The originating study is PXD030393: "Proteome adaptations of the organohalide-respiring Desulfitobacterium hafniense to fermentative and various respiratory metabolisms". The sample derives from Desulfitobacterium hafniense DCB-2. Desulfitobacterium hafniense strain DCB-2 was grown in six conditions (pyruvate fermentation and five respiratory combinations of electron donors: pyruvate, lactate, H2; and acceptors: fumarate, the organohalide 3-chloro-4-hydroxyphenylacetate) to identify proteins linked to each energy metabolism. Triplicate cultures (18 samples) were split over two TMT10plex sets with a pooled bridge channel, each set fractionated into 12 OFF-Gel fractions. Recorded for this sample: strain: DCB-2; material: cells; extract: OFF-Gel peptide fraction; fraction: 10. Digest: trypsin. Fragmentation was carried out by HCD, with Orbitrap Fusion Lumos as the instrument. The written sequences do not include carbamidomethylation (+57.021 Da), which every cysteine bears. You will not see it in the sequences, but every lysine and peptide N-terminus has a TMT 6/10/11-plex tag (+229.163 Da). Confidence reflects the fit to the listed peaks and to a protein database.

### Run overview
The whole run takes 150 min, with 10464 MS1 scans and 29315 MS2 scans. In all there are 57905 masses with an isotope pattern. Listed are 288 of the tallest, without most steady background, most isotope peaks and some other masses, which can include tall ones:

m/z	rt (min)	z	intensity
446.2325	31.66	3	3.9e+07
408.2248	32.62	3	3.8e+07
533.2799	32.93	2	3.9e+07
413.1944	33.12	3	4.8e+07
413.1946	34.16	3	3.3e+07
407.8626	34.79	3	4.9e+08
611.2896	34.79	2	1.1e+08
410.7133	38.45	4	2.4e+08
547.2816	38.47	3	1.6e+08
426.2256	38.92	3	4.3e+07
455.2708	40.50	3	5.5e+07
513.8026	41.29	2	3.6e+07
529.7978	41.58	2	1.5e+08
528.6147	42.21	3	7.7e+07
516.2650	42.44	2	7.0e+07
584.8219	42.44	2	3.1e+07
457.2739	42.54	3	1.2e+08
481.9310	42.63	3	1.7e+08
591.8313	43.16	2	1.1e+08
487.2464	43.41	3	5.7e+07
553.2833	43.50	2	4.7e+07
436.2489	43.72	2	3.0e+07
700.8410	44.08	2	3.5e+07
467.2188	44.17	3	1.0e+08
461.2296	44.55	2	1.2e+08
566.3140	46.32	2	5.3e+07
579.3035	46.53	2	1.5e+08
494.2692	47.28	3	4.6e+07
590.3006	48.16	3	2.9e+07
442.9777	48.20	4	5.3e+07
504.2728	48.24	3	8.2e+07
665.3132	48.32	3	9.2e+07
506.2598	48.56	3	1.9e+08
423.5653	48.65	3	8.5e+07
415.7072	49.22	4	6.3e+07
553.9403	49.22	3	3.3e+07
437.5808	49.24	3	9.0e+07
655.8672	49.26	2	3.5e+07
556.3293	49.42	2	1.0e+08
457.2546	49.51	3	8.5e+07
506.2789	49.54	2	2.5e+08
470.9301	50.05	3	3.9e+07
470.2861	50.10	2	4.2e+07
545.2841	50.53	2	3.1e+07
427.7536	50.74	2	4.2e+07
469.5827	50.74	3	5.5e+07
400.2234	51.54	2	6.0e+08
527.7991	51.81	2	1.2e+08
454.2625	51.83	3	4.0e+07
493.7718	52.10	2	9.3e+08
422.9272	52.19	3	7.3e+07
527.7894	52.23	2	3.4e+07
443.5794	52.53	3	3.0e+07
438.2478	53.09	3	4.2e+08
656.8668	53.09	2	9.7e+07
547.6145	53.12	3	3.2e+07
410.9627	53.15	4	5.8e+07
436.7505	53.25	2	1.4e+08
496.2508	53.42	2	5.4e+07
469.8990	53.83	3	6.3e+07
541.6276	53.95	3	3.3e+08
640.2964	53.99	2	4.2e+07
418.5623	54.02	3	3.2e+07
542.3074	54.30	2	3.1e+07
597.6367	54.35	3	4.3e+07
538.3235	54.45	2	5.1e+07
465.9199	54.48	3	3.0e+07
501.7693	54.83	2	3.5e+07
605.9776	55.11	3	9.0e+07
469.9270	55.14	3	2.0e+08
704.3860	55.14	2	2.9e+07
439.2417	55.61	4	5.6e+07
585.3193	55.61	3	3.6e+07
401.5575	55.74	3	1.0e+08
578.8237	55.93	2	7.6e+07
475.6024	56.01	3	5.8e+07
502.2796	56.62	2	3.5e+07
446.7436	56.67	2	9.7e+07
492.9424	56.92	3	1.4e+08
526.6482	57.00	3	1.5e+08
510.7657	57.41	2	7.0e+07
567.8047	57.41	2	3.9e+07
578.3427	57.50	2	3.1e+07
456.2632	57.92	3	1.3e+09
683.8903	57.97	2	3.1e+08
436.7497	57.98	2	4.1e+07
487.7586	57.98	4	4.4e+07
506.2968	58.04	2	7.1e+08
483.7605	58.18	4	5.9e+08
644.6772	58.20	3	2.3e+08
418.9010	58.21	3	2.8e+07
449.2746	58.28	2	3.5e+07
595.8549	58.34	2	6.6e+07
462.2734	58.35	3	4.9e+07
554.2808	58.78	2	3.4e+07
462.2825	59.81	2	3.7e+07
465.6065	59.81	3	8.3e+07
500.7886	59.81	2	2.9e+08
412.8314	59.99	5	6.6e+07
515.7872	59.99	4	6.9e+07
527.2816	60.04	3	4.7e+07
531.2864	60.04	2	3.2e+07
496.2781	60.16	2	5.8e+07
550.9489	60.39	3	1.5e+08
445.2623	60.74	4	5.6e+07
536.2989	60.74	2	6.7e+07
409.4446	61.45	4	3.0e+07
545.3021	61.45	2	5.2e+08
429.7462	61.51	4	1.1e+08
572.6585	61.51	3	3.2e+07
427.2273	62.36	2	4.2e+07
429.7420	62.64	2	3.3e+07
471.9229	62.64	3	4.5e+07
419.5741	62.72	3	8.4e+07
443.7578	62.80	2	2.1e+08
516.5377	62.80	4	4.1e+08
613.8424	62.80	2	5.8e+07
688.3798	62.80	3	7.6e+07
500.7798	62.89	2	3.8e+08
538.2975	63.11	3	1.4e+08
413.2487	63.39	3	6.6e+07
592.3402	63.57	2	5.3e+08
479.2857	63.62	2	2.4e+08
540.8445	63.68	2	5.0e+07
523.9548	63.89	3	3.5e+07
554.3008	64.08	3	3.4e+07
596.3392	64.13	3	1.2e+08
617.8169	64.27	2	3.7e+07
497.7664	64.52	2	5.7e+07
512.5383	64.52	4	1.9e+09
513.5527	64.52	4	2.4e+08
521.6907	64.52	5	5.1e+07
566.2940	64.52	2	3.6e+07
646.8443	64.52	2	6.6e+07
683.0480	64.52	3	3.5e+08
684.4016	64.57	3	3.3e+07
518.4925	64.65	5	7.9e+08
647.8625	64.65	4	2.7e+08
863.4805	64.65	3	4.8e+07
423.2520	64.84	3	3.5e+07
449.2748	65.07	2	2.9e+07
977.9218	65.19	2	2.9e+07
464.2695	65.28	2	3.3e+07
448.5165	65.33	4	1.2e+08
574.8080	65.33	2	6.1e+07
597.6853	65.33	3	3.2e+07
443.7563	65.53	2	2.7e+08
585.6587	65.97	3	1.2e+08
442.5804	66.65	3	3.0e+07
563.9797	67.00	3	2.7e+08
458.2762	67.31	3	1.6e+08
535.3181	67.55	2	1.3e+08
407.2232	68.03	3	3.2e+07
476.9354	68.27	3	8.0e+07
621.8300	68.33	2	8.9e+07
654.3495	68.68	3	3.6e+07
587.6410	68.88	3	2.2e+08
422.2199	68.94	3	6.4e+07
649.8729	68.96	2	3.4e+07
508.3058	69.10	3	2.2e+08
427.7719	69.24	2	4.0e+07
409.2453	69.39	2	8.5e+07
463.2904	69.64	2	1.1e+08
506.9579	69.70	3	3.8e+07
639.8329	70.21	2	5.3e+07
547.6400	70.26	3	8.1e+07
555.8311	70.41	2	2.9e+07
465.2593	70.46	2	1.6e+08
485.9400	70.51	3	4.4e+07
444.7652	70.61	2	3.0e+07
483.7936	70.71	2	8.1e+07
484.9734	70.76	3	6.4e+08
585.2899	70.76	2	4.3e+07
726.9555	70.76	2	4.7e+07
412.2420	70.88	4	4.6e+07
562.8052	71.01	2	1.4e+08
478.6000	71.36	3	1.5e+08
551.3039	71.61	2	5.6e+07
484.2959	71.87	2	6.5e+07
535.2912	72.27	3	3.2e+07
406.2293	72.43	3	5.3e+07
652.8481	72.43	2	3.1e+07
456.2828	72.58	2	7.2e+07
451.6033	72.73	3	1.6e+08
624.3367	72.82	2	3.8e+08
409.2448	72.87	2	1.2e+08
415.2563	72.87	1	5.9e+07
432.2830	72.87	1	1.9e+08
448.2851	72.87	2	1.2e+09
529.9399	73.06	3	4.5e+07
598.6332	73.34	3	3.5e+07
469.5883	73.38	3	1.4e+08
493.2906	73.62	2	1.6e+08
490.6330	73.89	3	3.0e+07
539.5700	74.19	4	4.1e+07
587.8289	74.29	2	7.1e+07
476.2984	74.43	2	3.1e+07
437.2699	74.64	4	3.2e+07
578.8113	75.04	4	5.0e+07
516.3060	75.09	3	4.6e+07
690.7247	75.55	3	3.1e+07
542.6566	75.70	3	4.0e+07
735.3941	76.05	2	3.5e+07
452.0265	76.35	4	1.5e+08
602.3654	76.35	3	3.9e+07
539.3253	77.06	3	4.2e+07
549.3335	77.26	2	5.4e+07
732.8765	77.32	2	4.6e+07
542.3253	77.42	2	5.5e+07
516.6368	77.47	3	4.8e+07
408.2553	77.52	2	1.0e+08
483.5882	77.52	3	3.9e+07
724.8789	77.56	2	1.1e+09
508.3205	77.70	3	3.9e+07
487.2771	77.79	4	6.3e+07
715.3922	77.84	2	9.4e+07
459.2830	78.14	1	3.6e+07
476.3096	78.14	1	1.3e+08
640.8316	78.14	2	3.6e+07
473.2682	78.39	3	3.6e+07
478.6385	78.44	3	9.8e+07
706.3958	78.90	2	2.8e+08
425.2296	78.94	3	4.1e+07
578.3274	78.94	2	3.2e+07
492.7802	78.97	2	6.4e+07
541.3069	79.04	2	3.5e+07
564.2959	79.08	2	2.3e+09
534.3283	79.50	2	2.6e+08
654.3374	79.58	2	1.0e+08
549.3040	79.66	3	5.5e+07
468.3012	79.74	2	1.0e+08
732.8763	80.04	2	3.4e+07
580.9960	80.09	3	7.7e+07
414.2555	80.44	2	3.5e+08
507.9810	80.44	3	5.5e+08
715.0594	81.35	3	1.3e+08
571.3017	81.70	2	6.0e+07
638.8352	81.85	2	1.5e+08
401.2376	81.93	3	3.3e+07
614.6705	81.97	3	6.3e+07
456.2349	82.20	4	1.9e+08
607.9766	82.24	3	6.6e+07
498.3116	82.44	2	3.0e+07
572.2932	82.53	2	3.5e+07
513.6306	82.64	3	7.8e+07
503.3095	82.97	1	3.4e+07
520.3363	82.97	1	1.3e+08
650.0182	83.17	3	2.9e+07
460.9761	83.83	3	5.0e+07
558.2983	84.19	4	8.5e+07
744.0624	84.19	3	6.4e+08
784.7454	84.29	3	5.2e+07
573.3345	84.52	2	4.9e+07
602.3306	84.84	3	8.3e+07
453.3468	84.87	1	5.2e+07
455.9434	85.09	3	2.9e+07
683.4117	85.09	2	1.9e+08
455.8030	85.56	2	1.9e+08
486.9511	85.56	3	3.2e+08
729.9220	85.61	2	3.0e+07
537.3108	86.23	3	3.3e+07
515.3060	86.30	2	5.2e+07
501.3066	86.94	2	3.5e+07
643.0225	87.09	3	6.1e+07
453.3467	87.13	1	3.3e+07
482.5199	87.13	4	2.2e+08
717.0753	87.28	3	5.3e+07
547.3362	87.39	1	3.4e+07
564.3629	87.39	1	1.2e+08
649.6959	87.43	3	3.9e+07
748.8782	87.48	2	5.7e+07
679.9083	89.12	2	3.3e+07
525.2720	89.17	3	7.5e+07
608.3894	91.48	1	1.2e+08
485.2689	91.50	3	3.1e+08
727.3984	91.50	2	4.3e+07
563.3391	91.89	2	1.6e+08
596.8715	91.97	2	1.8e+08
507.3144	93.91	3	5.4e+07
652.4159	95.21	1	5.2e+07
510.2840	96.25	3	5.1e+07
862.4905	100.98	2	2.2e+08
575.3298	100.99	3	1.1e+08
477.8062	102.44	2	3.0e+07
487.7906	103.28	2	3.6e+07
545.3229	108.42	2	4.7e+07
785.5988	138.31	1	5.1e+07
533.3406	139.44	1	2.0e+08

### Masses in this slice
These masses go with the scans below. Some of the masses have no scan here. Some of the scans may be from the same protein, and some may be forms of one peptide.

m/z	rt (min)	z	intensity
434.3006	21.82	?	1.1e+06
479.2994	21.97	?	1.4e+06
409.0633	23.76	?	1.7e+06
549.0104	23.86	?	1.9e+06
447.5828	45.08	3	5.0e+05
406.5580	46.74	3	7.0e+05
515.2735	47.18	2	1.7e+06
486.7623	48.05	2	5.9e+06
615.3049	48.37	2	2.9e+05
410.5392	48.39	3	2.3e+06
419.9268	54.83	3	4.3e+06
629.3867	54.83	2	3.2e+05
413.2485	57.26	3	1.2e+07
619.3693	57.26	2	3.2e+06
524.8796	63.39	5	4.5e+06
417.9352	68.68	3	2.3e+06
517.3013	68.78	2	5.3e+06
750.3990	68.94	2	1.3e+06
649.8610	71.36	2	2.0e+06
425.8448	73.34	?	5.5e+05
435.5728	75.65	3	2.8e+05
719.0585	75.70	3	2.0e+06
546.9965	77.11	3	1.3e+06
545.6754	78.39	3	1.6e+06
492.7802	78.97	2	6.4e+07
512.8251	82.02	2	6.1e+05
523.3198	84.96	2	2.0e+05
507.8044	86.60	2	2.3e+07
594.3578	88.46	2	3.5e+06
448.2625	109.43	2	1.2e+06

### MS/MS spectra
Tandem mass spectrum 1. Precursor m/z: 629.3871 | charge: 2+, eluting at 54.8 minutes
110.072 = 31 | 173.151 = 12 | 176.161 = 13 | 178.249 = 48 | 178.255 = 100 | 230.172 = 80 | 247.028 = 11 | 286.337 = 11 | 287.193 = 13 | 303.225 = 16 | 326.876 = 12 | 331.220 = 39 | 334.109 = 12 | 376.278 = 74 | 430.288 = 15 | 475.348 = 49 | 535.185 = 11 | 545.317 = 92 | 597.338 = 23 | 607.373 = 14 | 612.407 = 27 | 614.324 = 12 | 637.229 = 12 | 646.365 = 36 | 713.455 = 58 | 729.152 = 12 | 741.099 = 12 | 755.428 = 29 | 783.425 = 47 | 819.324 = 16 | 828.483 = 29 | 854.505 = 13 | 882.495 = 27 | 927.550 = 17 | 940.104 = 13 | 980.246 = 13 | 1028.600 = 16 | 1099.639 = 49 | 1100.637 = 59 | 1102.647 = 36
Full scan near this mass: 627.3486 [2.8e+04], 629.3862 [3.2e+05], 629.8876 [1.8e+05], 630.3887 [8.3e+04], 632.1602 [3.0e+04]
Labelled peaks: 376.278 = y1 +K | 475.348 = y2 +V | 612.407 = y3 +H | 713.455 = y4 +T | 828.483 = y5 +D | 927.550 = y6 +V | 331.220 = b1 +T | 430.288 = b2 +V | 545.317 = b3 +D | 646.365 = b4 +T | 783.425 = b5 +H | 882.495 = b6 +V | 303.225 = a1 | 755.428 = a5 | 854.505 = a6 | 110.072 = imm H | 230.172 = intact tag
Suggested sequence: TVDTHVK - 0.99

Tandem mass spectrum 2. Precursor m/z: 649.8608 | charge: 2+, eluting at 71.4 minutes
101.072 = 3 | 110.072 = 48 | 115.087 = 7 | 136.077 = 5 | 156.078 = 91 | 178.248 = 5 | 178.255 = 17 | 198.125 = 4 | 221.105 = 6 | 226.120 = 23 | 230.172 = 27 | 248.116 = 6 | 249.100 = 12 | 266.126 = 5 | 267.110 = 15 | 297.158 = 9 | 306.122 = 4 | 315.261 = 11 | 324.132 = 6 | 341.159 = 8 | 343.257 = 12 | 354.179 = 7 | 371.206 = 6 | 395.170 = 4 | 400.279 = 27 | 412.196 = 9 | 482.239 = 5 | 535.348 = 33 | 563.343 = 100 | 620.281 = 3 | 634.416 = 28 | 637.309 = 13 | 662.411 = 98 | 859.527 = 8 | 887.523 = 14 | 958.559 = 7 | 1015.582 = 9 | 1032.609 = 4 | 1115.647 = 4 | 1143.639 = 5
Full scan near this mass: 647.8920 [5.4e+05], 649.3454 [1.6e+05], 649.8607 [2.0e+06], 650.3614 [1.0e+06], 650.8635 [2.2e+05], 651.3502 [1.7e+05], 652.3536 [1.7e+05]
Labelled peaks: 156.078 = y1 +H | 341.159 = y3 +GQ | 412.196 = y4 +A | 637.309 = y6 +PQ | 343.257 = b1 +I | 400.279 = b2 +G | 563.343 = b3 +Y | 662.411 = b4 +V | 887.523 = b6 +PQ | 958.559 = b7 +A | 1015.582 = b8 +G | 1143.639 = b9 +Q | 266.126 = y2-H2O | 267.110 = y2-NH3 | 324.132 = y3-NH3 | 395.170 = y4-NH3 | 620.281 = y6-NH3 | 315.261 = a1 | 535.348 = a3 | 634.416 = a4 | 859.527 = a6 | 1115.647 = a9 | 198.125 = internal PQ-CO | 226.120 = internal PQ | 297.158 = internal PQA | 354.179 = internal PQAG | 482.239 = internal PQAGQ | 101.072 = imm Q | 110.072 = imm H | 136.077 = imm Y | 230.172 = intact tag
Suggested sequence: IGYVPQAGQH - 0.99

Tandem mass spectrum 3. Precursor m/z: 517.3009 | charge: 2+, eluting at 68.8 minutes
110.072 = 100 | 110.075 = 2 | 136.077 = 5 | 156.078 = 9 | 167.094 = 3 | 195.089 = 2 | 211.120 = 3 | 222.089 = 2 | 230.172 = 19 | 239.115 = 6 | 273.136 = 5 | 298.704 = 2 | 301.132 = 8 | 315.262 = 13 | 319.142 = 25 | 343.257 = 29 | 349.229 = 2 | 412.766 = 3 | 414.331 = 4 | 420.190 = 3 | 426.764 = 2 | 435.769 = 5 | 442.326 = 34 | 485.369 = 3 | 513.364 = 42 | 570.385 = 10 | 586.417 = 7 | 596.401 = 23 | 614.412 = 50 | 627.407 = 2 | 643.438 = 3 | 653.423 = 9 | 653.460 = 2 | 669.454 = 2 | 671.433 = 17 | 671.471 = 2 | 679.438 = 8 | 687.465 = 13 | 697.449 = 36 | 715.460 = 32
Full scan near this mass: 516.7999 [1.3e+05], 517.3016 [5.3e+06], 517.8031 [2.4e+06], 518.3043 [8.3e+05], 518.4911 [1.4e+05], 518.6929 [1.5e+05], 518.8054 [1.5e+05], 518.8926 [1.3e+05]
Labelled peaks: 319.142 = y2 +HY | 420.190 = y3 +T | 343.257 = b1 +I | 442.326 = b2 +V | 513.364 = b3 +A | 614.412 = b4 +T | 715.460 = b5 +T | 426.764 = b6²⁺ +H | 301.132 = y2-H2O | 596.401 = b4-H2O | 697.449 = b5-H2O | 315.262 = a1 | 414.331 = a2 | 485.369 = a3 | 586.417 = a4 | 687.465 = a5 | 211.120 = internal TH-CO | 239.115 = internal TH | 110.072 = imm H | 136.077 = imm Y | 230.172 = intact tag
Suggested sequence: IVATTHY - 0.98

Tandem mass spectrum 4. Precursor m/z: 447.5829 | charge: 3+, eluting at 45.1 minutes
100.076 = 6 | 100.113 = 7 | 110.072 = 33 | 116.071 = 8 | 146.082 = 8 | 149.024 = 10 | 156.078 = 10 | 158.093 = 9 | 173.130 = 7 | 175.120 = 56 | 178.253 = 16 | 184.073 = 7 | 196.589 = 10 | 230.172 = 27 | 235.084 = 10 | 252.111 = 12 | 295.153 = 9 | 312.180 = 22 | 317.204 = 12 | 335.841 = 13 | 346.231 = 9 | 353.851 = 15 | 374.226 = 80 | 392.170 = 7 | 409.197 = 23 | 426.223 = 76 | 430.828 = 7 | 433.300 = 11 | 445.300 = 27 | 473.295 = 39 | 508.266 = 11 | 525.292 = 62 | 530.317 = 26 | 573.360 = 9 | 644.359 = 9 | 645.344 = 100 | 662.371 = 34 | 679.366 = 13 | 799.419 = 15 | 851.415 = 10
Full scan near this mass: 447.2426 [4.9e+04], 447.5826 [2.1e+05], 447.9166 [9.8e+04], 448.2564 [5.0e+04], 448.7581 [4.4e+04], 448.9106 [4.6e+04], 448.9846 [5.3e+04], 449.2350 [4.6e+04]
Labelled peaks: -
Suggested sequence: no reliable match

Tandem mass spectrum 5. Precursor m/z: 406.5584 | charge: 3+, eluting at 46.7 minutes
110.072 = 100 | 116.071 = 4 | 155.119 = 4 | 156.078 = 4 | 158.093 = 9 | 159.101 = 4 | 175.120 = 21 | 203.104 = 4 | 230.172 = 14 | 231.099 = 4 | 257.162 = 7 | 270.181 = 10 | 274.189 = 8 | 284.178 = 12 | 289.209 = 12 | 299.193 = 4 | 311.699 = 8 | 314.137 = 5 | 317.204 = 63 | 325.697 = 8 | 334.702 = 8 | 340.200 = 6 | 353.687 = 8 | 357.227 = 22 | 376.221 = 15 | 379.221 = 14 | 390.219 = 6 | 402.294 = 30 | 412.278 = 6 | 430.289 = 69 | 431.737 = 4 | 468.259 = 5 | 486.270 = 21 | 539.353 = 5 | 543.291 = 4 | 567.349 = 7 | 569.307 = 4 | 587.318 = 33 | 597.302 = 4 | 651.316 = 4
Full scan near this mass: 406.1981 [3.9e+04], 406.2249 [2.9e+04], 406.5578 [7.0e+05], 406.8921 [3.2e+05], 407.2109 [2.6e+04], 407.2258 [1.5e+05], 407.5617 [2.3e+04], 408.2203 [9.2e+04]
Labelled peaks: 175.120 = y1 +R | 274.189 = y2 +V | 651.316 = y5 +TEM[+15.9949] | 317.204 = b1 +S | 430.289 = b2 +L | 567.349 = b3 +H | 284.178 = b3²⁺ | 334.702 = b4²⁺ +T | 158.093 = y1-NH3 | 257.162 = y2-NH3 | 357.227 = y3-CH4SO | 486.270 = y4-CH4SO | 587.318 = y5-CH4SO | 412.278 = b2-H2O | 325.697 = b4-H2O²⁺ | 390.219 = b5-H2O²⁺ | 289.209 = a1 | 402.294 = a2 | 539.353 = a3 | 203.104 = internal TE-CO | 231.099 = internal TE | 110.072 = imm H | 230.172 = intact tag
Suggested sequence: SLHTEM[+15.9949]VR - 0.99

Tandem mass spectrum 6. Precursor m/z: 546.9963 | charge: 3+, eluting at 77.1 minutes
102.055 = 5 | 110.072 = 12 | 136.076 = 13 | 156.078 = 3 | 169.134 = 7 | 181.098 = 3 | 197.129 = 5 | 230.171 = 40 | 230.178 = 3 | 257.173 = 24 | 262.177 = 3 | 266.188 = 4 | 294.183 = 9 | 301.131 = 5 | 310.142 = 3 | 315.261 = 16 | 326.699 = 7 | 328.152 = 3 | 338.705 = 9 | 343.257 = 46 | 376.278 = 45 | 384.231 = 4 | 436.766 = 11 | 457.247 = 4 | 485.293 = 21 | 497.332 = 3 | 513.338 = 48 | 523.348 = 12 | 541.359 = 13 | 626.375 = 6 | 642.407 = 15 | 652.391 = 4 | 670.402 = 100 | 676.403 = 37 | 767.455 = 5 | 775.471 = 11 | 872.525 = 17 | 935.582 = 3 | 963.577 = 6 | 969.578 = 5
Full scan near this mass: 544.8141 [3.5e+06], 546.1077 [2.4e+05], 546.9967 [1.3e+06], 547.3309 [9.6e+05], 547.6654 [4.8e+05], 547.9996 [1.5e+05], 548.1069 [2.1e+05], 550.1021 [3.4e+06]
Labelled peaks: 376.278 = y1 +K | 513.338 = y2 +H | 257.173 = y2²⁺ | 676.403 = y3 +Y | 338.705 = y3²⁺ | 775.471 = y4 +V | 872.525 = y5 +P | 436.766 = y5²⁺ | 969.578 = y6 +P | 485.293 = y6²⁺ | 343.257 = b1 +I | 541.359 = b3 +PT | 670.402 = b4 +E | 767.455 = b5 +P | 963.577 = b7 +PV | 523.348 = b3-H2O | 652.391 = b4-H2O | 315.261 = a1 | 642.407 = a4 | 935.582 = a7 | 169.134 = internal PV-CO | 197.129 = internal PV | 294.183 = internal PPV | 301.131 = internal YH | 310.142 = internal PTE-H2O | 328.152 = internal PTE | 457.247 = internal PPVY | 102.055 = imm E | 110.072 = imm H | 136.076 = imm Y | 230.171 = intact tag
Suggested sequence: IPTEPPVYHK - 0.99

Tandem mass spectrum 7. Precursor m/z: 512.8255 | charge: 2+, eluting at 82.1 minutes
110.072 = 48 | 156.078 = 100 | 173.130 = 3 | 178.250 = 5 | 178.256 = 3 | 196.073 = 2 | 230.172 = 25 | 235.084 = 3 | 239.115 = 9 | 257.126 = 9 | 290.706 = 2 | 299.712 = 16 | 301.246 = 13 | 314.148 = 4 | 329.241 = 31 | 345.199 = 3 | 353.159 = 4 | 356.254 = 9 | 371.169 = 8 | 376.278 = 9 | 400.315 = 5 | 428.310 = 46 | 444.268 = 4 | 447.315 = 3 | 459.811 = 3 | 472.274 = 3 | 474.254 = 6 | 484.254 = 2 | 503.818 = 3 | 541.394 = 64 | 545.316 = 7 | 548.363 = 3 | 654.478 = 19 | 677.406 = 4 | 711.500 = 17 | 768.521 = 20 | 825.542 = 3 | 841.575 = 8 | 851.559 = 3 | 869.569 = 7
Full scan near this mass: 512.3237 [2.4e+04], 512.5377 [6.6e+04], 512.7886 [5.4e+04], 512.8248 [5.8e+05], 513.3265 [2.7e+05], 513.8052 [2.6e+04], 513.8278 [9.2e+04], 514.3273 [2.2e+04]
Labelled peaks: 156.078 = y1 +H | 257.126 = y2 +T | 314.148 = y3 +G | 371.169 = y4 +G | 484.254 = y5 +I | 329.241 = b1 +V | 428.310 = b2 +V | 541.394 = b3 +L | 654.478 = b4 +I | 711.500 = b5 +G | 768.521 = b6 +G | 869.569 = b7 +T | 239.115 = y2-H2O | 353.159 = y4-H2O | 851.559 = b7-H2O | 301.246 = a1 | 400.315 = a2 | 841.575 = a7 | 503.818 = p-H2O²⁺ | 110.072 = imm H | 230.172 = intact tag
Suggested sequence: VVLIGGTH - 0.99

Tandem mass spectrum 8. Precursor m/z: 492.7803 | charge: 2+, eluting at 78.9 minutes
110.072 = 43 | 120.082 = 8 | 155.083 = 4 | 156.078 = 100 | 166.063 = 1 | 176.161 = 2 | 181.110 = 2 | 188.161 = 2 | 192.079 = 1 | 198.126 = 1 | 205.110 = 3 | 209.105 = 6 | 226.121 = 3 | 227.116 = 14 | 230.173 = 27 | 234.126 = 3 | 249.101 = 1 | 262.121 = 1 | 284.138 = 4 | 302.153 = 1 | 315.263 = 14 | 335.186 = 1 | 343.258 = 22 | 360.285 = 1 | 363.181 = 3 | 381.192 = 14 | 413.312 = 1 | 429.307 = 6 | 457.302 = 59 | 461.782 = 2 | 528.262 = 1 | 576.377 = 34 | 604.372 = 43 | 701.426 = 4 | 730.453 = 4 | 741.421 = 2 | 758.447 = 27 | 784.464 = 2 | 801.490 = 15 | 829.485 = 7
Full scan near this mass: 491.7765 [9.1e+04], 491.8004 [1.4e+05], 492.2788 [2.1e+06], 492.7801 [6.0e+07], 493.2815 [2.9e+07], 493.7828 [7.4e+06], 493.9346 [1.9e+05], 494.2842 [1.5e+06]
Labelled peaks: 156.078 = y1 +H | 227.116 = y2 +A | 284.138 = y3 +G | 381.192 = y4 +P | 528.262 = y5 +F | 343.258 = b1 +I | 457.302 = b2 +N | 604.372 = b3 +F | 701.426 = b4 +P | 758.447 = b5 +G | 829.485 = b6 +A | 209.105 = y2-H2O | 363.181 = y4-H2O | 741.421 = b5-NH3 | 315.263 = a1 | 429.307 = a2 | 576.377 = a3 | 730.453 = a5 | 801.490 = a6 | 155.083 = internal PG | 226.121 = internal PGA | 234.126 = internal NF-CO | 262.121 = internal NF | 302.153 = internal FPG | 110.072 = imm H | 120.082 = imm F | 230.173 = intact tag
Suggested sequence: INFPGAH - 0.99

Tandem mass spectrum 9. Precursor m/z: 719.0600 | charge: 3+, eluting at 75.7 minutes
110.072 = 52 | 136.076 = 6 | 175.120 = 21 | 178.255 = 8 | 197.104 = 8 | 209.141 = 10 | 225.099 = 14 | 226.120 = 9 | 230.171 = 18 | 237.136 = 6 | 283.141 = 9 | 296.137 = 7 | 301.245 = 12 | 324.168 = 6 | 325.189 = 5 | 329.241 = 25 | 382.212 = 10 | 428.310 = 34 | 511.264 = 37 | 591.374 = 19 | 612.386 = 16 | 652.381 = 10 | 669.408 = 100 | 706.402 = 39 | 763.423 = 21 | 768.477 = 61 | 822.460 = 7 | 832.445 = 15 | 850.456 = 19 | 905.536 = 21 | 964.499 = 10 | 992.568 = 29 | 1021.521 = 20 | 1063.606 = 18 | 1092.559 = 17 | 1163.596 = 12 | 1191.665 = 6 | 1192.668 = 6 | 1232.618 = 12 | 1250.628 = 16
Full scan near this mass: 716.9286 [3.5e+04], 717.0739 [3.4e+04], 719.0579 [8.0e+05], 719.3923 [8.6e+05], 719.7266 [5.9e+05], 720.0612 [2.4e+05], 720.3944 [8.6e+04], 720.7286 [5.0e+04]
Labelled peaks: 175.120 = y1 +R | 612.386 = y5 | 669.408 = y6 +G | 768.477 = y7 +V | 905.536 = y8 +H | 992.568 = y9 +S | 1063.606 = y10 +A | 1191.665 = y12 +GA | 329.241 = b1 +V | 428.310 = b2 +V | 591.374 = b3 +Y | 706.402 = b4 +D | 763.423 = b5 +G | 850.456 = b6 +S | 964.499 = b7 +N | 1021.521 = b8 +G | 1092.559 = b9 +A | 1163.596 = b10 +A | 1250.628 = b11 +S | 652.381 = y6-NH3 | 832.445 = b6-H2O | 1232.618 = b11-H2O | 301.245 = a1 | 822.460 = a6 | 197.104 = internal SH-CO | 209.141 = internal HV-CO | 225.099 = internal SH | 226.120 = internal PQ | 237.136 = internal HV | 283.141 = internal GPQ | 296.137 = internal ASH | 324.168 = internal SHV | 325.189 = internal PQV | 382.212 = internal VGPQ | 110.072 = imm H | 136.076 = imm Y | 230.171 = intact tag | 1192.668 = y12 isotope
Suggested sequence: VVYDGSNGAASHVGPQVLR - 0.99

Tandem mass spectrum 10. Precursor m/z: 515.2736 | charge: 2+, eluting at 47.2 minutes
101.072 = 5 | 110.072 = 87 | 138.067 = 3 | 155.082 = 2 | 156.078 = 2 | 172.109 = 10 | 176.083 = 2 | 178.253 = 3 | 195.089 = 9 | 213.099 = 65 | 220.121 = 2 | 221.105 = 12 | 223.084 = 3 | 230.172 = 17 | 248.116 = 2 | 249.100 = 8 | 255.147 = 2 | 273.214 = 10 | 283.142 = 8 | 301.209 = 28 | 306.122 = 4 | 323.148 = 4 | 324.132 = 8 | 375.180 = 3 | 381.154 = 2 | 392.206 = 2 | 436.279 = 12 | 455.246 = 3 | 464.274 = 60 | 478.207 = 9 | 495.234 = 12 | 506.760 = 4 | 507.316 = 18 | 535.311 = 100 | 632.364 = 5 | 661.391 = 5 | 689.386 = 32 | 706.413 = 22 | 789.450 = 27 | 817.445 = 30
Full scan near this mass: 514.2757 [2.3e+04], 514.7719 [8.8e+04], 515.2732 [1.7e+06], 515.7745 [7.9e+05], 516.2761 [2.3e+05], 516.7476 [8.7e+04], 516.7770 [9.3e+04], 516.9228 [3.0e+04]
Labelled peaks: 213.099 = y2 +HG | 495.234 = y5 +PGQ | 301.209 = b1 +A | 464.274 = b2 +Y | 535.311 = b3 +A | 632.364 = b4 +P | 689.386 = b5 +G | 817.445 = b6 +Q | 195.089 = y2-H2O | 323.148 = y3-H2O | 324.132 = y3-NH3 | 381.154 = y4-NH3 | 478.207 = y5-NH3 | 273.214 = a1 | 436.279 = a2 | 507.316 = a3 | 661.391 = a5 | 789.450 = a6 | 506.760 = p-NH3²⁺ | 155.082 = internal PG | 283.142 = internal PGQ | 101.072 = imm Q | 110.072 = imm H | 230.172 = intact tag
Suggested sequence: AYAPGQHG - 0.99

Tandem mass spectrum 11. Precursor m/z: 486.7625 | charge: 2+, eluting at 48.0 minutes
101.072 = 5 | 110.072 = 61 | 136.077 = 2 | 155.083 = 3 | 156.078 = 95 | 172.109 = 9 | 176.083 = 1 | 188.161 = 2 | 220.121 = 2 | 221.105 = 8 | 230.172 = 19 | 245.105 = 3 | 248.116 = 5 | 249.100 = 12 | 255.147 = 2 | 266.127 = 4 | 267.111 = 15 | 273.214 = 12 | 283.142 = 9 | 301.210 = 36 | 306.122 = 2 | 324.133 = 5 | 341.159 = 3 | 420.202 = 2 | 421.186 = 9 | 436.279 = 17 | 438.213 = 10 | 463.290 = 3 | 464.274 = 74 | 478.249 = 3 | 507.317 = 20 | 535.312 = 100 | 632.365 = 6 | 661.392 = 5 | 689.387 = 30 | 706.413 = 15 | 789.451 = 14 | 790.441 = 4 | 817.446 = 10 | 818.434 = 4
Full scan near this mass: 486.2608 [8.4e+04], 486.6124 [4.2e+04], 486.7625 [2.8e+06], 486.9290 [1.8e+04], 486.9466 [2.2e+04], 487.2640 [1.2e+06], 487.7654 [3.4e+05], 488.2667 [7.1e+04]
Against scan 10, the neutral mass is about 57.02 Da lighter. Shared peaks include that scan's b1, b2, b3, b4, b5 and b6. Shifted by that mass: that scan's y2 to 156.078 (y1 here), y5 to 438.213 (y4 here).
Labelled peaks: 156.078 = y1 +H | 341.159 = y3 +GQ | 438.213 = y4 +P | 301.210 = b1 +A | 464.274 = b2 +Y | 535.312 = b3 +A | 632.365 = b4 +P | 689.387 = b5 +G | 817.446 = b6 +Q | 266.127 = y2-H2O | 267.111 = y2-NH3 | 324.133 = y3-NH3 | 420.202 = y4-H2O | 421.186 = y4-NH3 | 273.214 = a1 | 436.279 = a2 | 507.317 = a3 | 661.392 = a5 | 789.451 = a6 | 478.249 = p-NH3²⁺ | 155.083 = internal PG | 283.142 = internal PGQ | 101.072 = imm Q | 110.072 = imm H | 136.077 = imm Y | 230.172 = intact tag
Suggested sequence: AYAPGQH - 0.99

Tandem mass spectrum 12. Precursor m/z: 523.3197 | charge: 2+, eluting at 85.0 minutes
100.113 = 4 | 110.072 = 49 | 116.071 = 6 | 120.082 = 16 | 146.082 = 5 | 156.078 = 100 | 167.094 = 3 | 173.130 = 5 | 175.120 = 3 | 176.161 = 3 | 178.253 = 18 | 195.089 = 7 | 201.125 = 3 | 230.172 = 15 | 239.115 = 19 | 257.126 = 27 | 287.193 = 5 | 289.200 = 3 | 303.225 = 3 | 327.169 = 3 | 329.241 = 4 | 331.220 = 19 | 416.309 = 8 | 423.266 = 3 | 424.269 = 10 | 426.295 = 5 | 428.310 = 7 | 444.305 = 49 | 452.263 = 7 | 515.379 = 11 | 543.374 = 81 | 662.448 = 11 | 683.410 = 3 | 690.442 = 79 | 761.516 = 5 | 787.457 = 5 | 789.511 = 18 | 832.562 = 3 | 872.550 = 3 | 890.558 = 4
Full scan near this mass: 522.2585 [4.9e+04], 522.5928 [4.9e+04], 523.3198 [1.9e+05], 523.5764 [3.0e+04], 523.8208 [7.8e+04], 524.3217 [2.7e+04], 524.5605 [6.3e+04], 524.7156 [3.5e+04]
Labelled peaks: 156.078 = y1 +H | 257.126 = y2 +T | 331.220 = b1 +T | 444.305 = b2 +I | 543.374 = b3 +V | 690.442 = b4 +F | 789.511 = b5 +V | 890.558 = b6 +T | 239.115 = y2-H2O | 426.295 = b2-H2O | 872.550 = b6-H2O | 303.225 = a1 | 416.309 = a2 | 515.379 = a3 | 662.448 = a4 | 761.516 = a5 | 173.130 = internal VT-CO | 201.125 = internal VT | 110.072 = imm H | 120.082 = imm F | 230.172 = intact tag
Suggested sequence: TIVFVTH - 0.99

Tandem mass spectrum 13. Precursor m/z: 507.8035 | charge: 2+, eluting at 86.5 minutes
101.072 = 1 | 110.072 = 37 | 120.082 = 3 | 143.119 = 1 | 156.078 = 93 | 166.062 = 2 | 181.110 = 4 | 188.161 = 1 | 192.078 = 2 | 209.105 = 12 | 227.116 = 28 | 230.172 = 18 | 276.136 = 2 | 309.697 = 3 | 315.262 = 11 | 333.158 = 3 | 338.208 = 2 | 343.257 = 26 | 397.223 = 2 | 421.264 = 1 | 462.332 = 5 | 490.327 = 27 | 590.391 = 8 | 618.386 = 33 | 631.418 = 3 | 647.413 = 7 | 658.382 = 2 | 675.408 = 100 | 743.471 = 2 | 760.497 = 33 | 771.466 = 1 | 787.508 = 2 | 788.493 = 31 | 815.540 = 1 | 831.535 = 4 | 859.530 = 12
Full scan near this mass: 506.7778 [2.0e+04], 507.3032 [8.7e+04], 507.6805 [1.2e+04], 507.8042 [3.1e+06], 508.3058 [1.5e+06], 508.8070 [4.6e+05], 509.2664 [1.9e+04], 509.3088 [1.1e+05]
Labelled peaks: 156.078 = y1 +H | 227.116 = y2 +A | 397.223 = y4 +GI | 343.257 = b1 +L | 490.327 = b2 +F | 618.386 = b3 +Q | 675.408 = b4 +G | 788.493 = b5 +I | 859.530 = b6 +A | 209.105 = y2-H2O | 658.382 = b4-NH3 | 771.466 = b5-NH3 | 315.262 = a1 | 462.332 = a2 | 590.391 = a3 | 647.413 = a4 | 760.497 = a5 | 831.535 = a6 | 276.136 = internal FQ | 333.158 = internal FQG | 101.072 = imm Q | 110.072 = imm H | 120.082 = imm F | 230.172 = intact tag
Suggested sequence: LFQGIAH - 0.99

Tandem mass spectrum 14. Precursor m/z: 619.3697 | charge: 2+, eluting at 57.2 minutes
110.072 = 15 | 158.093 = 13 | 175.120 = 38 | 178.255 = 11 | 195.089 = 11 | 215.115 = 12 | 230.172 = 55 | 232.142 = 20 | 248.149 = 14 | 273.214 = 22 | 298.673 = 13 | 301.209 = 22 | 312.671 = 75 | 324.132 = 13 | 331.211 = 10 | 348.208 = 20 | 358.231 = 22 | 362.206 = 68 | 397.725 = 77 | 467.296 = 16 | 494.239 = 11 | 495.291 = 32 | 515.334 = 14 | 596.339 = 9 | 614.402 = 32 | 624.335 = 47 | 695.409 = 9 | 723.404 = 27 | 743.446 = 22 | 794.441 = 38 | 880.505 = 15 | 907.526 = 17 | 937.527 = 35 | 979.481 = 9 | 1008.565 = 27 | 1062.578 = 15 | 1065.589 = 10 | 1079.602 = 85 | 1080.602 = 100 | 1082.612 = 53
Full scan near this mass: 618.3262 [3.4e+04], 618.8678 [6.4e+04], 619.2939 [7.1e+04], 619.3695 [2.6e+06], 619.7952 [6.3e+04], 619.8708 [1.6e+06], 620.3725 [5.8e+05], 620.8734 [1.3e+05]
Labelled peaks: 175.120 = y1 +R | 232.142 = y2 +G | 331.211 = y3 +V | 515.334 = y5 +AL | 614.402 = y6 +V | 743.446 = y7 +E | 880.505 = y8 +H | 937.527 = y9 +G | 301.209 = b1 +A | 358.231 = b2 +G | 495.291 = b3 +H | 624.335 = b4 +E | 723.404 = b5 +V | 362.206 = b5²⁺ | 794.441 = b6 +A | 397.725 = b6²⁺ | 907.526 = b7 +L | 158.093 = y1-NH3 | 215.115 = y2-NH3 | 273.214 = a1 | 467.296 = a3 | 596.339 = a4 | 695.409 = a5 | 195.089 = internal GH | 324.132 = internal GHE | 110.072 = imm H | 230.172 = intact tag
Suggested sequence: AGHEVALVGR - 0.99

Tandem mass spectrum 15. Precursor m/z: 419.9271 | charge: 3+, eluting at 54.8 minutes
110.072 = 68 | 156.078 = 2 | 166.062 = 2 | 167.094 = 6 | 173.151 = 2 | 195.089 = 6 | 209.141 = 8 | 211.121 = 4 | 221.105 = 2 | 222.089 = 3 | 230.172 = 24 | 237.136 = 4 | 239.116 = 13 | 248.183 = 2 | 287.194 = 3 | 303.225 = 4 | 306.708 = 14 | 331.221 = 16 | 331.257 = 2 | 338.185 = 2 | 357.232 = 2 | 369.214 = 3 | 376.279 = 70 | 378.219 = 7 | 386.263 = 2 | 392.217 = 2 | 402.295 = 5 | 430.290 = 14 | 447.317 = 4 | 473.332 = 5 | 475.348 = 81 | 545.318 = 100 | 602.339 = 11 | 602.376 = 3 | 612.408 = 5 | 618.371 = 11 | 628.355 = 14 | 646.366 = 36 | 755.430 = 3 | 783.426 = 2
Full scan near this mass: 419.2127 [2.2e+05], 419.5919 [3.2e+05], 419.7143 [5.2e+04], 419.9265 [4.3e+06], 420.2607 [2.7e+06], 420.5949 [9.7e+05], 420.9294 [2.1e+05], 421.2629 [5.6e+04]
Same neutral mass as scan 1, in a different charge state and at about the same time. The peaks in common include scan 1's b1, b2, b3, b4, b5, y1, y2 and y3.
Labelled peaks: 376.279 = y1 +K | 475.348 = y2 +V | 612.408 = y3 +H | 306.708 = y3²⁺ | 357.232 = y4²⁺ +T | 331.221 = b1 +T | 430.290 = b2 +V | 545.318 = b3 +D | 646.366 = b4 +T | 783.426 = b5 +H | 392.217 = b5²⁺ | 628.355 = b4-H2O | 303.225 = a1 | 402.295 = a2 | 618.371 = a4 | 755.430 = a5 | 209.141 = internal HV-CO | 211.121 = internal TH-CO | 221.105 = internal TH-H2O | 237.136 = internal HV | 239.116 = internal TH | 338.185 = internal THV | 110.072 = imm H | 230.172 = intact tag
Suggested sequence: TVDTHVK - 0.99

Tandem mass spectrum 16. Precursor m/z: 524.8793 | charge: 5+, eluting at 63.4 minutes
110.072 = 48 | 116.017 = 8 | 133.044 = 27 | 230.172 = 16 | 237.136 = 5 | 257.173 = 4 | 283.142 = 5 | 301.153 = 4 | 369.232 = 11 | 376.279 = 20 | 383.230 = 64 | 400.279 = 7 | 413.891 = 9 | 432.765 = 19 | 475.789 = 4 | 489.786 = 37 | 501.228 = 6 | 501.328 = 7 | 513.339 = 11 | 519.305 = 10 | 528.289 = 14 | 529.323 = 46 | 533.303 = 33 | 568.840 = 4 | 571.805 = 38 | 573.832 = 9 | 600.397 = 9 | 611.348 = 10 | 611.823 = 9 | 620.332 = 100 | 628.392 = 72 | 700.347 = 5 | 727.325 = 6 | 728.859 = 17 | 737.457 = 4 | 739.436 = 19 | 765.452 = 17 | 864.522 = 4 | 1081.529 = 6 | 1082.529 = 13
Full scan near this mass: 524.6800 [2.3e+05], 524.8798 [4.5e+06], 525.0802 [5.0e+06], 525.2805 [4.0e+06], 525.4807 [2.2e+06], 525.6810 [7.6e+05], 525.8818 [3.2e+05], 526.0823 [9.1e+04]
Labelled peaks: 376.279 = y1 +K | 513.339 = y2 +H | 257.173 = y2²⁺ | 739.436 = y4 +PE | 528.289 = y6²⁺ +CR | 571.805 = y7²⁺ +S | 620.332 = y8²⁺ +P | 413.891 = y8³⁺ | 700.347 = y9²⁺ +C | 728.859 = y10²⁺ +G | 400.279 = b2 +GL | 529.323 = b3 +E | 628.392 = b4 +V | 765.452 = b5 +H | 383.230 = b5²⁺ | 864.522 = b6 +V | 432.765 = b6²⁺ | 489.786 = b7²⁺ +N | 533.303 = b8²⁺ +S | 611.348 = b10²⁺ +VG | 611.823 = y8-NH3²⁺ | 573.832 = b9-H2O²⁺ | 501.328 = a3 | 600.397 = a4 | 737.457 = a5 | 237.136 = internal VH | 283.142 = internal VNS-H2O | 301.153 = internal VNS | 501.228 = internal PSCR | 727.325 = internal PSCRPE | 110.072 = imm H | 133.044 = imm C(cam) | 230.172 = intact tag
Suggested sequence: GLEVHVNSVGCPSCRPEHK - 0.99

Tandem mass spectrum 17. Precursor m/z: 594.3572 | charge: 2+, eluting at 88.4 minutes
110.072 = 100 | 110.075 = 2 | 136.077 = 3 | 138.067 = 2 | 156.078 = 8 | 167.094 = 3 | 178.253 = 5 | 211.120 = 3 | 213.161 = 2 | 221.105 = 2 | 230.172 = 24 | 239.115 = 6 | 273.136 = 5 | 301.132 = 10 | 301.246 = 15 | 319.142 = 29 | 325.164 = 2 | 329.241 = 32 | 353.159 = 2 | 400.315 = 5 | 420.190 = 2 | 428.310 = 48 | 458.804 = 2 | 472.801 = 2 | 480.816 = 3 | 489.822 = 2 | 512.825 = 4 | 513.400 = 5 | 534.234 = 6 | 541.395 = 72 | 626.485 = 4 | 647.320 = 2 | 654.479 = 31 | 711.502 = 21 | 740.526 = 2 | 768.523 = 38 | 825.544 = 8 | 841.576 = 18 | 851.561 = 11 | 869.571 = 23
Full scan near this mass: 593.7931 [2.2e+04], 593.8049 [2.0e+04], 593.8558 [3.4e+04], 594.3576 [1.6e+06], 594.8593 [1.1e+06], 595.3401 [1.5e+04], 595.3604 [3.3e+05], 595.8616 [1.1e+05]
Against scan 7, this peptide measures about 163.06 Da heavier. The peaks in common include scan 7's b1, b2, b3, b4, b5, b6 and b7. Shifted by that mass: scan 7's y1 to 319.142 (y2 here), y2 to 420.190 (y3 here), y4 to 534.234 (y5 here), y5 to 647.320 (y6 here).
Labelled peaks: 319.142 = y2 +HY | 420.190 = y3 +T | 534.234 = y5 +GG | 647.320 = y6 +I | 329.241 = b1 +V | 428.310 = b2 +V | 541.395 = b3 +L | 654.479 = b4 +I | 711.502 = b5 +G | 768.523 = b6 +G | 869.571 = b7 +T | 301.132 = y2-H2O | 851.561 = b7-H2O | 301.246 = a1 | 400.315 = a2 | 513.400 = a3 | 626.485 = a4 | 740.526 = a6 | 841.576 = a7 | 211.120 = internal TH-CO | 213.161 = internal VL | 221.105 = internal TH-H2O | 239.115 = internal TH | 353.159 = internal GGTH | 110.072 = imm H | 136.077 = imm Y | 230.172 = intact tag
Suggested sequence: VVLIGGTHY - 0.99

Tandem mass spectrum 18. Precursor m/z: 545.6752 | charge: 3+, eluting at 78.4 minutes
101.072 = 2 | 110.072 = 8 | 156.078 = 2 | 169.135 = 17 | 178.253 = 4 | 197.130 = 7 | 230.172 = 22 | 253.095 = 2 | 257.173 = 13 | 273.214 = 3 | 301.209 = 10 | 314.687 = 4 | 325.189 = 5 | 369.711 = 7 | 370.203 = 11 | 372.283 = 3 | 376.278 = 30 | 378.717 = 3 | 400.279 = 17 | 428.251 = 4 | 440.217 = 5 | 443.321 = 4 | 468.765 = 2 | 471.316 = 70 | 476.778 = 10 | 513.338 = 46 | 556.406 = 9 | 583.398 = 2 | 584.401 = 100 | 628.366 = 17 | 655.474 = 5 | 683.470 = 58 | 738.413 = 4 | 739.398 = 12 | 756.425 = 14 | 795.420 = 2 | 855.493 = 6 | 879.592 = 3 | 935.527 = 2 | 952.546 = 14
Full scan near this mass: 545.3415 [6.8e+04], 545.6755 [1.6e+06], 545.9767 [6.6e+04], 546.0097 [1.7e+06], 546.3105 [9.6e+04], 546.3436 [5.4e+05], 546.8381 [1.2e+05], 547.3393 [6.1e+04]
Labelled peaks: 376.278 = y1 +K | 513.338 = y2 +H | 257.173 = y2²⁺ | 628.366 = y3 +D | 314.687 = y3²⁺ | 756.425 = y4 +Q | 378.717 = y4²⁺ | 855.493 = y5 +V | 428.251 = y5²⁺ | 952.546 = y6 +P | 476.778 = y6²⁺ | 301.209 = b1 +A | 400.279 = b2 +V | 471.316 = b3 +A | 584.401 = b4 +L | 683.470 = b5 +V | 879.592 = b7 +PV | 738.413 = y4-H2O | 739.398 = y4-NH3 | 369.711 = y4-H2O²⁺ | 370.203 = y4-NH3²⁺ | 935.527 = y6-NH3 | 273.214 = a1 | 372.283 = a2 | 443.321 = a3 | 556.406 = a4 | 655.474 = a5 | 169.135 = internal VP-CO | 197.130 = internal VP | 253.095 = internal DH | 325.189 = internal PVQ | 440.217 = internal PVQD | 101.072 = imm Q | 110.072 = imm H | 230.172 = intact tag
Suggested sequence: AVALVPVQDHK - 0.99

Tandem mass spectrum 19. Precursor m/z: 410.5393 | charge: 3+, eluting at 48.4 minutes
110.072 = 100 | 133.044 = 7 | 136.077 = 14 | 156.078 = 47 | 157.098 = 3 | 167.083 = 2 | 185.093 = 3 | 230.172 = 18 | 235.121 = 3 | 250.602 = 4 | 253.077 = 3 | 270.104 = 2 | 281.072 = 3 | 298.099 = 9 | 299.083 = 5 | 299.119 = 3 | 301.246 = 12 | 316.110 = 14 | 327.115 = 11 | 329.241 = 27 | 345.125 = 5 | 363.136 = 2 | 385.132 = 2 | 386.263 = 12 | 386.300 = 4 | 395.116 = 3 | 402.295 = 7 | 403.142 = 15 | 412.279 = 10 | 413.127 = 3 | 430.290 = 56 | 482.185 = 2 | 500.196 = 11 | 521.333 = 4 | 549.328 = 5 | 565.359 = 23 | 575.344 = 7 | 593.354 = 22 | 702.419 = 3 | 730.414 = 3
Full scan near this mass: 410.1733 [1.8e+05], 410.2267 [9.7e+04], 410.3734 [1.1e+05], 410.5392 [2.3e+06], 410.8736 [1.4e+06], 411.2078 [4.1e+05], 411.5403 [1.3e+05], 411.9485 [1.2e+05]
Labelled peaks: 156.078 = y1 +H | 316.110 = y2 +C | 403.142 = y3 +S | 500.196 = y4 +P | 250.602 = y4²⁺ | 329.241 = b1 +V | 430.290 = b2 +T | 593.354 = b3 +Y | 730.414 = b4 +H | 298.099 = y2-H2O | 385.132 = y3-H2O | 482.185 = y4-H2O | 412.279 = b2-H2O | 575.344 = b3-H2O | 301.246 = a1 | 402.295 = a2 | 565.359 = a3 | 702.419 = a4 | 157.098 = internal PS-CO | 167.083 = internal PS-H2O | 185.093 = internal PS | 235.121 = internal HP | 327.115 = internal PSC-H2O | 345.125 = internal PSC | 110.072 = imm H | 133.044 = imm C(cam) | 136.077 = imm Y | 230.172 = intact tag
Suggested sequence: VTYHPSCH - 0.99

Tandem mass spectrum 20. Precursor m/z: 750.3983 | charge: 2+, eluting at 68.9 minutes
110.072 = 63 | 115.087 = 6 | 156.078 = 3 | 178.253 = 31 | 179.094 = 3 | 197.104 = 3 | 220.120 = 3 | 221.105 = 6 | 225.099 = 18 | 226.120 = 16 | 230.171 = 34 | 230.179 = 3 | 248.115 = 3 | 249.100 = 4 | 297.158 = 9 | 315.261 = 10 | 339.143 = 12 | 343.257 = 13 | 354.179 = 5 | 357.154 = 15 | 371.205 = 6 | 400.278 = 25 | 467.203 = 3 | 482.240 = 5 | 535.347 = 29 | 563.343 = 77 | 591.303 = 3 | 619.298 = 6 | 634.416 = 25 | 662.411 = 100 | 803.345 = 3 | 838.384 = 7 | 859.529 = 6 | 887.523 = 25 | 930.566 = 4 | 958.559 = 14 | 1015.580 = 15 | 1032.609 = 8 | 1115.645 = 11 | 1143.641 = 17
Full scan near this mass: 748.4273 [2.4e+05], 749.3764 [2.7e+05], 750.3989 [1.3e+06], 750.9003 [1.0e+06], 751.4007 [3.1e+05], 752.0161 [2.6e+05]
Compared with scan 2, this peptide measures about 201.07 Da heavier. The peaks in common include scan 2's b1, b2, b3, b4, b6, b7, b8 and b9. Shifted by that mass: scan 2's y1 to 357.154 (y3 here), y6 to 838.384 (y8 here).
Labelled peaks: 357.154 = y3 +HSN | 838.384 = y8 | 343.257 = b1 +I | 400.278 = b2 +G | 563.343 = b3 +Y | 662.411 = b4 +V | 887.523 = b6 +PQ | 958.559 = b7 +A | 1015.580 = b8 +G | 1143.641 = b9 +Q | 339.143 = y3-H2O | 467.203 = y4-H2O | 315.261 = a1 | 535.347 = a3 | 634.416 = a4 | 859.529 = a6 | 930.566 = a7 | 1115.645 = a9 | 197.104 = internal HS-CO | 225.099 = internal HS | 226.120 = internal PQ | 297.158 = internal PQA | 354.179 = internal PQAG | 482.240 = internal PQAGQ | 619.298 = internal PQAGQH | 110.072 = imm H | 230.171 = intact tag
Suggested sequence: IGYVPQAGQHSN - 0.99

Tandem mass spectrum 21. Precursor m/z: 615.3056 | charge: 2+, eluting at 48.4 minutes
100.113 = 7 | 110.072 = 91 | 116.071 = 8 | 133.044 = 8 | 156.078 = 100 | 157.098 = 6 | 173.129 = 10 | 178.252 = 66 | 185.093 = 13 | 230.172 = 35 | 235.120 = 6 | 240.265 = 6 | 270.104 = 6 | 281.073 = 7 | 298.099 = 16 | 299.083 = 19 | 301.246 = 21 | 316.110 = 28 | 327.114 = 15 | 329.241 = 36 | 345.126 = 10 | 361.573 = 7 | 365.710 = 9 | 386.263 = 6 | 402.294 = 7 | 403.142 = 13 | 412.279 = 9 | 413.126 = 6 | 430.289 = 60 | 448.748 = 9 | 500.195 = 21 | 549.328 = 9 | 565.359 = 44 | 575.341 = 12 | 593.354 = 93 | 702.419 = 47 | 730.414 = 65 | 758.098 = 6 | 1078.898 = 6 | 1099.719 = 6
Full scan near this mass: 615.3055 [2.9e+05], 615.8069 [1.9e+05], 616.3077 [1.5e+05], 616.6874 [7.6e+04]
The same neutral mass as scan 19, at another charge and at about the same time. Recurring here: that scan's b1, b2, b3, b4, y1, y2, y3 and y4.
Labelled peaks: 156.078 = y1 +H | 316.110 = y2 +C | 403.142 = y3 +S | 500.195 = y4 +P | 329.241 = b1 +V | 430.289 = b2 +T | 593.354 = b3 +Y | 730.414 = b4 +H | 365.710 = b4²⁺ | 298.099 = y2-H2O | 412.279 = b2-H2O | 575.341 = b3-H2O | 448.748 = b6-H2O²⁺ | 301.246 = a1 | 402.294 = a2 | 565.359 = a3 | 702.419 = a4 | 157.098 = internal PS-CO | 185.093 = internal PS | 235.120 = internal HP | 327.114 = internal PSC-H2O | 345.126 = internal PSC | 110.072 = imm H | 133.044 = imm C(cam) | 230.172 = intact tag
Suggested sequence: VTYHPSCH - 0.99

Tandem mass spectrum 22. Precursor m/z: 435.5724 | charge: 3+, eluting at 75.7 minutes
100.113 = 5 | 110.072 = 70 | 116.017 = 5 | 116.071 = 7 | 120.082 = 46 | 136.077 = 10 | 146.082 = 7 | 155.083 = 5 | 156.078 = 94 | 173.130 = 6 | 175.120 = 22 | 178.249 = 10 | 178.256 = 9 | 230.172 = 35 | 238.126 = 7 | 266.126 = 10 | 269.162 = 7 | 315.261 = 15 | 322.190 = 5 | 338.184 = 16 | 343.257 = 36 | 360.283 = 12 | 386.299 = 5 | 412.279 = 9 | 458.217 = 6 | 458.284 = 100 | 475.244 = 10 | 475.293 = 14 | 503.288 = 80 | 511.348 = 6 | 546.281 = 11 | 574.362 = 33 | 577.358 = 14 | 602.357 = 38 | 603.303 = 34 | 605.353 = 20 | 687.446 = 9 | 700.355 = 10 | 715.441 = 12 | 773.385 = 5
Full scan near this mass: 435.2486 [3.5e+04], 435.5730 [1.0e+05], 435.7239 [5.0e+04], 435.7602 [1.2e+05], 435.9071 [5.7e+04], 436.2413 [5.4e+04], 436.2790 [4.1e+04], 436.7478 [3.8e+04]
Labelled peaks: 175.120 = y1 +R | 338.184 = y2 +Y | 475.244 = y3 +H | 238.126 = y3²⁺ | 546.281 = y4 +A | 603.303 = y5 +G | 700.355 = y6 +P | 343.257 = b1 +I | 458.284 = b2 +N[+0.9840] | 605.353 = b3 +F | 458.217 = y3-NH3 | 315.261 = a1 | 577.358 = a3 | 155.083 = internal PG | 266.126 = internal GAH | 110.072 = imm H | 120.082 = imm F | 136.077 = imm Y | 230.172 = intact tag
Suggested sequence: IN[+0.9840]FPGAHYR - 0.99

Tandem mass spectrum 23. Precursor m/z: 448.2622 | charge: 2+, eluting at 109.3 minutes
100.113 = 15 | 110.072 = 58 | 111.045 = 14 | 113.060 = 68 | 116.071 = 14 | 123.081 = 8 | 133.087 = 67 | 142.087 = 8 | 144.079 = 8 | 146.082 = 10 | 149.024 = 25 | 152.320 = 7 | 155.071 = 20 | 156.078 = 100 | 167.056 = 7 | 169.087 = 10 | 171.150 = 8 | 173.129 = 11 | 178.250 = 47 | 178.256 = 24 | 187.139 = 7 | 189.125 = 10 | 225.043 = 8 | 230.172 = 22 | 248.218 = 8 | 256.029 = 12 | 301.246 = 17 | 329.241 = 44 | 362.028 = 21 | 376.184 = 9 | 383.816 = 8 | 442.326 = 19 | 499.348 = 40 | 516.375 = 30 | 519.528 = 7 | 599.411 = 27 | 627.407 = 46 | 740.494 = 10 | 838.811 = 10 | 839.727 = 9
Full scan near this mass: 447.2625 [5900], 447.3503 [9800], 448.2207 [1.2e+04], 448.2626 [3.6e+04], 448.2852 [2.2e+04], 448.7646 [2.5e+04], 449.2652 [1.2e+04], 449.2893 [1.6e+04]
Labelled peaks: -
Suggested sequence: unknown

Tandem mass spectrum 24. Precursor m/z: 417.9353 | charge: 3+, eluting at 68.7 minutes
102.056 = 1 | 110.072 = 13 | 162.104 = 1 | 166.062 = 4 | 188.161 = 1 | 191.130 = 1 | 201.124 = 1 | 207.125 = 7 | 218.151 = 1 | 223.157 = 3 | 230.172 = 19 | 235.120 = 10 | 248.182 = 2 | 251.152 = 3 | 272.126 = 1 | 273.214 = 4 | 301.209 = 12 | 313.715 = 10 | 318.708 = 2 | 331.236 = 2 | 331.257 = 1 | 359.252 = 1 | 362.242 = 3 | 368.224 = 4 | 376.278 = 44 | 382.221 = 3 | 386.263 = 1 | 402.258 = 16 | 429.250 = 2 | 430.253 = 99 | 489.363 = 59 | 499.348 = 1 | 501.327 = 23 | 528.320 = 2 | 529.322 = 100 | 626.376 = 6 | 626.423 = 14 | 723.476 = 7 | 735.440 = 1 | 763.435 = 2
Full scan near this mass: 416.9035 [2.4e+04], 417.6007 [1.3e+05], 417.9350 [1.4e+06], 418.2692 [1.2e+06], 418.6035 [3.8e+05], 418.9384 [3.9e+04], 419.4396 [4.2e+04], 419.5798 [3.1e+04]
Labelled peaks: 376.278 = y1 +K | 489.363 = y2 +L | 626.423 = y3 +H | 313.715 = y3²⁺ | 723.476 = y4 +P | 362.242 = y4²⁺ | 301.209 = b1 +A | 430.253 = b2 +E | 529.322 = b3 +V | 626.376 = b4 +P | 763.435 = b5 +H | 382.221 = b5²⁺ | 359.252 = y1-NH3 | 273.214 = a1 | 402.258 = a2 | 501.327 = a3 | 735.440 = a5 | 207.125 = internal PH-CO | 223.157 = internal HL-CO | 235.120 = internal PH | 251.152 = internal HL | 102.056 = imm E | 110.072 = imm H | 230.172 = intact tag
Suggested sequence: AEVPHLK - 0.99

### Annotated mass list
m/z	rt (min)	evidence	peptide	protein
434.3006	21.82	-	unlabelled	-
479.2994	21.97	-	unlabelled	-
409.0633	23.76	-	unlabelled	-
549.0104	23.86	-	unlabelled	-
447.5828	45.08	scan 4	unlabelled	-
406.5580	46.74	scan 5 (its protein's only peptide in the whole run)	SLHTEM[+15.9949]VR	histidine kinase (B8G1J5) (rests on one peptide)
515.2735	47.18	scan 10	AYAPGQHG	rpsD
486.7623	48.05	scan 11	AYAPGQH	rpsD
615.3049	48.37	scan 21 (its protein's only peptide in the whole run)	VTYHPSCH	Cysteine-rich domain-containing protein (B8G1M5) (rests on one peptide)
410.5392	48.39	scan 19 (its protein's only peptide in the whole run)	VTYHPSCH	Cysteine-rich domain-containing protein (B8G1M5) (rests on one peptide)
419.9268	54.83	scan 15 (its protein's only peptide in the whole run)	TVDTHVK	Stage 0 sporulation protein A homolog (B8FRJ5) (rests on one peptide)
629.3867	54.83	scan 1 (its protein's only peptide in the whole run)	TVDTHVK	Stage 0 sporulation protein A homolog (B8FRJ5) (rests on one peptide)
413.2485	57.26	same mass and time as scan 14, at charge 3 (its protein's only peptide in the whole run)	AGHEVALVGR	gpsA (rests on one peptide)
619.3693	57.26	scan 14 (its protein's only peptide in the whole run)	AGHEVALVGR	gpsA (rests on one peptide)
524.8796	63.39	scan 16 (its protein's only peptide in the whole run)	GLEVHVNSVGCPSCRPEHK	hisS (rests on one peptide)
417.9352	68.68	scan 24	AEVPHLK	mutS2
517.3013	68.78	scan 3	IVATTHY	mutS2
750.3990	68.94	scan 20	IGYVPQAGQHSN	ABC transporter related (B8FY07)
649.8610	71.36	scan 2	IGYVPQAGQH	ABC transporter related (B8FY07)
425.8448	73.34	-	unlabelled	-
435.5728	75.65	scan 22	IN[+0.9840]FPGAHYR	purD
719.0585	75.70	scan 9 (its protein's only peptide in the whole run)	VVYDGSNGAASHVGPQVLR	glmM (rests on one peptide)
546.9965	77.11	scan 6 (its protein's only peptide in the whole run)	IPTEPPVYHK	Uncharacterized protein (B8FP61) (rests on one peptide)
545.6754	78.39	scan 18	AVALVPVQDHK	purD
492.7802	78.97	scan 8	INFPGAH	purD
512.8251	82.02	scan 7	VVLIGGTH	pckA
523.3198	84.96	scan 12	TIVFVTH	a variant or close relative of ABC transporter related (B8FY07)
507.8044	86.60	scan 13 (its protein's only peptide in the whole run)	LFQGIAH	Glyoxalase/bleomycin resistance protein/dioxygenase (B8G272) (rests on one peptide)
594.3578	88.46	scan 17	VVLIGGTHY	pckA
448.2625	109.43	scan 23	unlabelled	-

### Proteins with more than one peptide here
- Scans 2, 12 and 20: 3 peptides of ABC transporter related (Dhaf_0043, B8FY07) or of its close relatives.
- Scans 3 and 24: 2 peptides of Endonuclease MutS2 (mutS2, B8G0M9). These scans cover residues 113-119 and 442-448 of its 789 residues.
- Scans 7 and 17: 2 peptides of Phosphoenolpyruvate carboxykinase (ATP) (pckA, B8FZX0). These scans cover residues 170-178 of its 513 residues.
- Scans 8, 18 and 22: 3 peptides of Phosphoribosylamine--glycine ligase (purD, B8FP07). These scans cover residues 203-213 and 403-411 of its 419 residues.
- Scans 10 and 11: 2 peptides of Small ribosomal subunit protein uS4 (rpsD, B8G1Z3). These scans cover residues 37-44 of its 208 residues.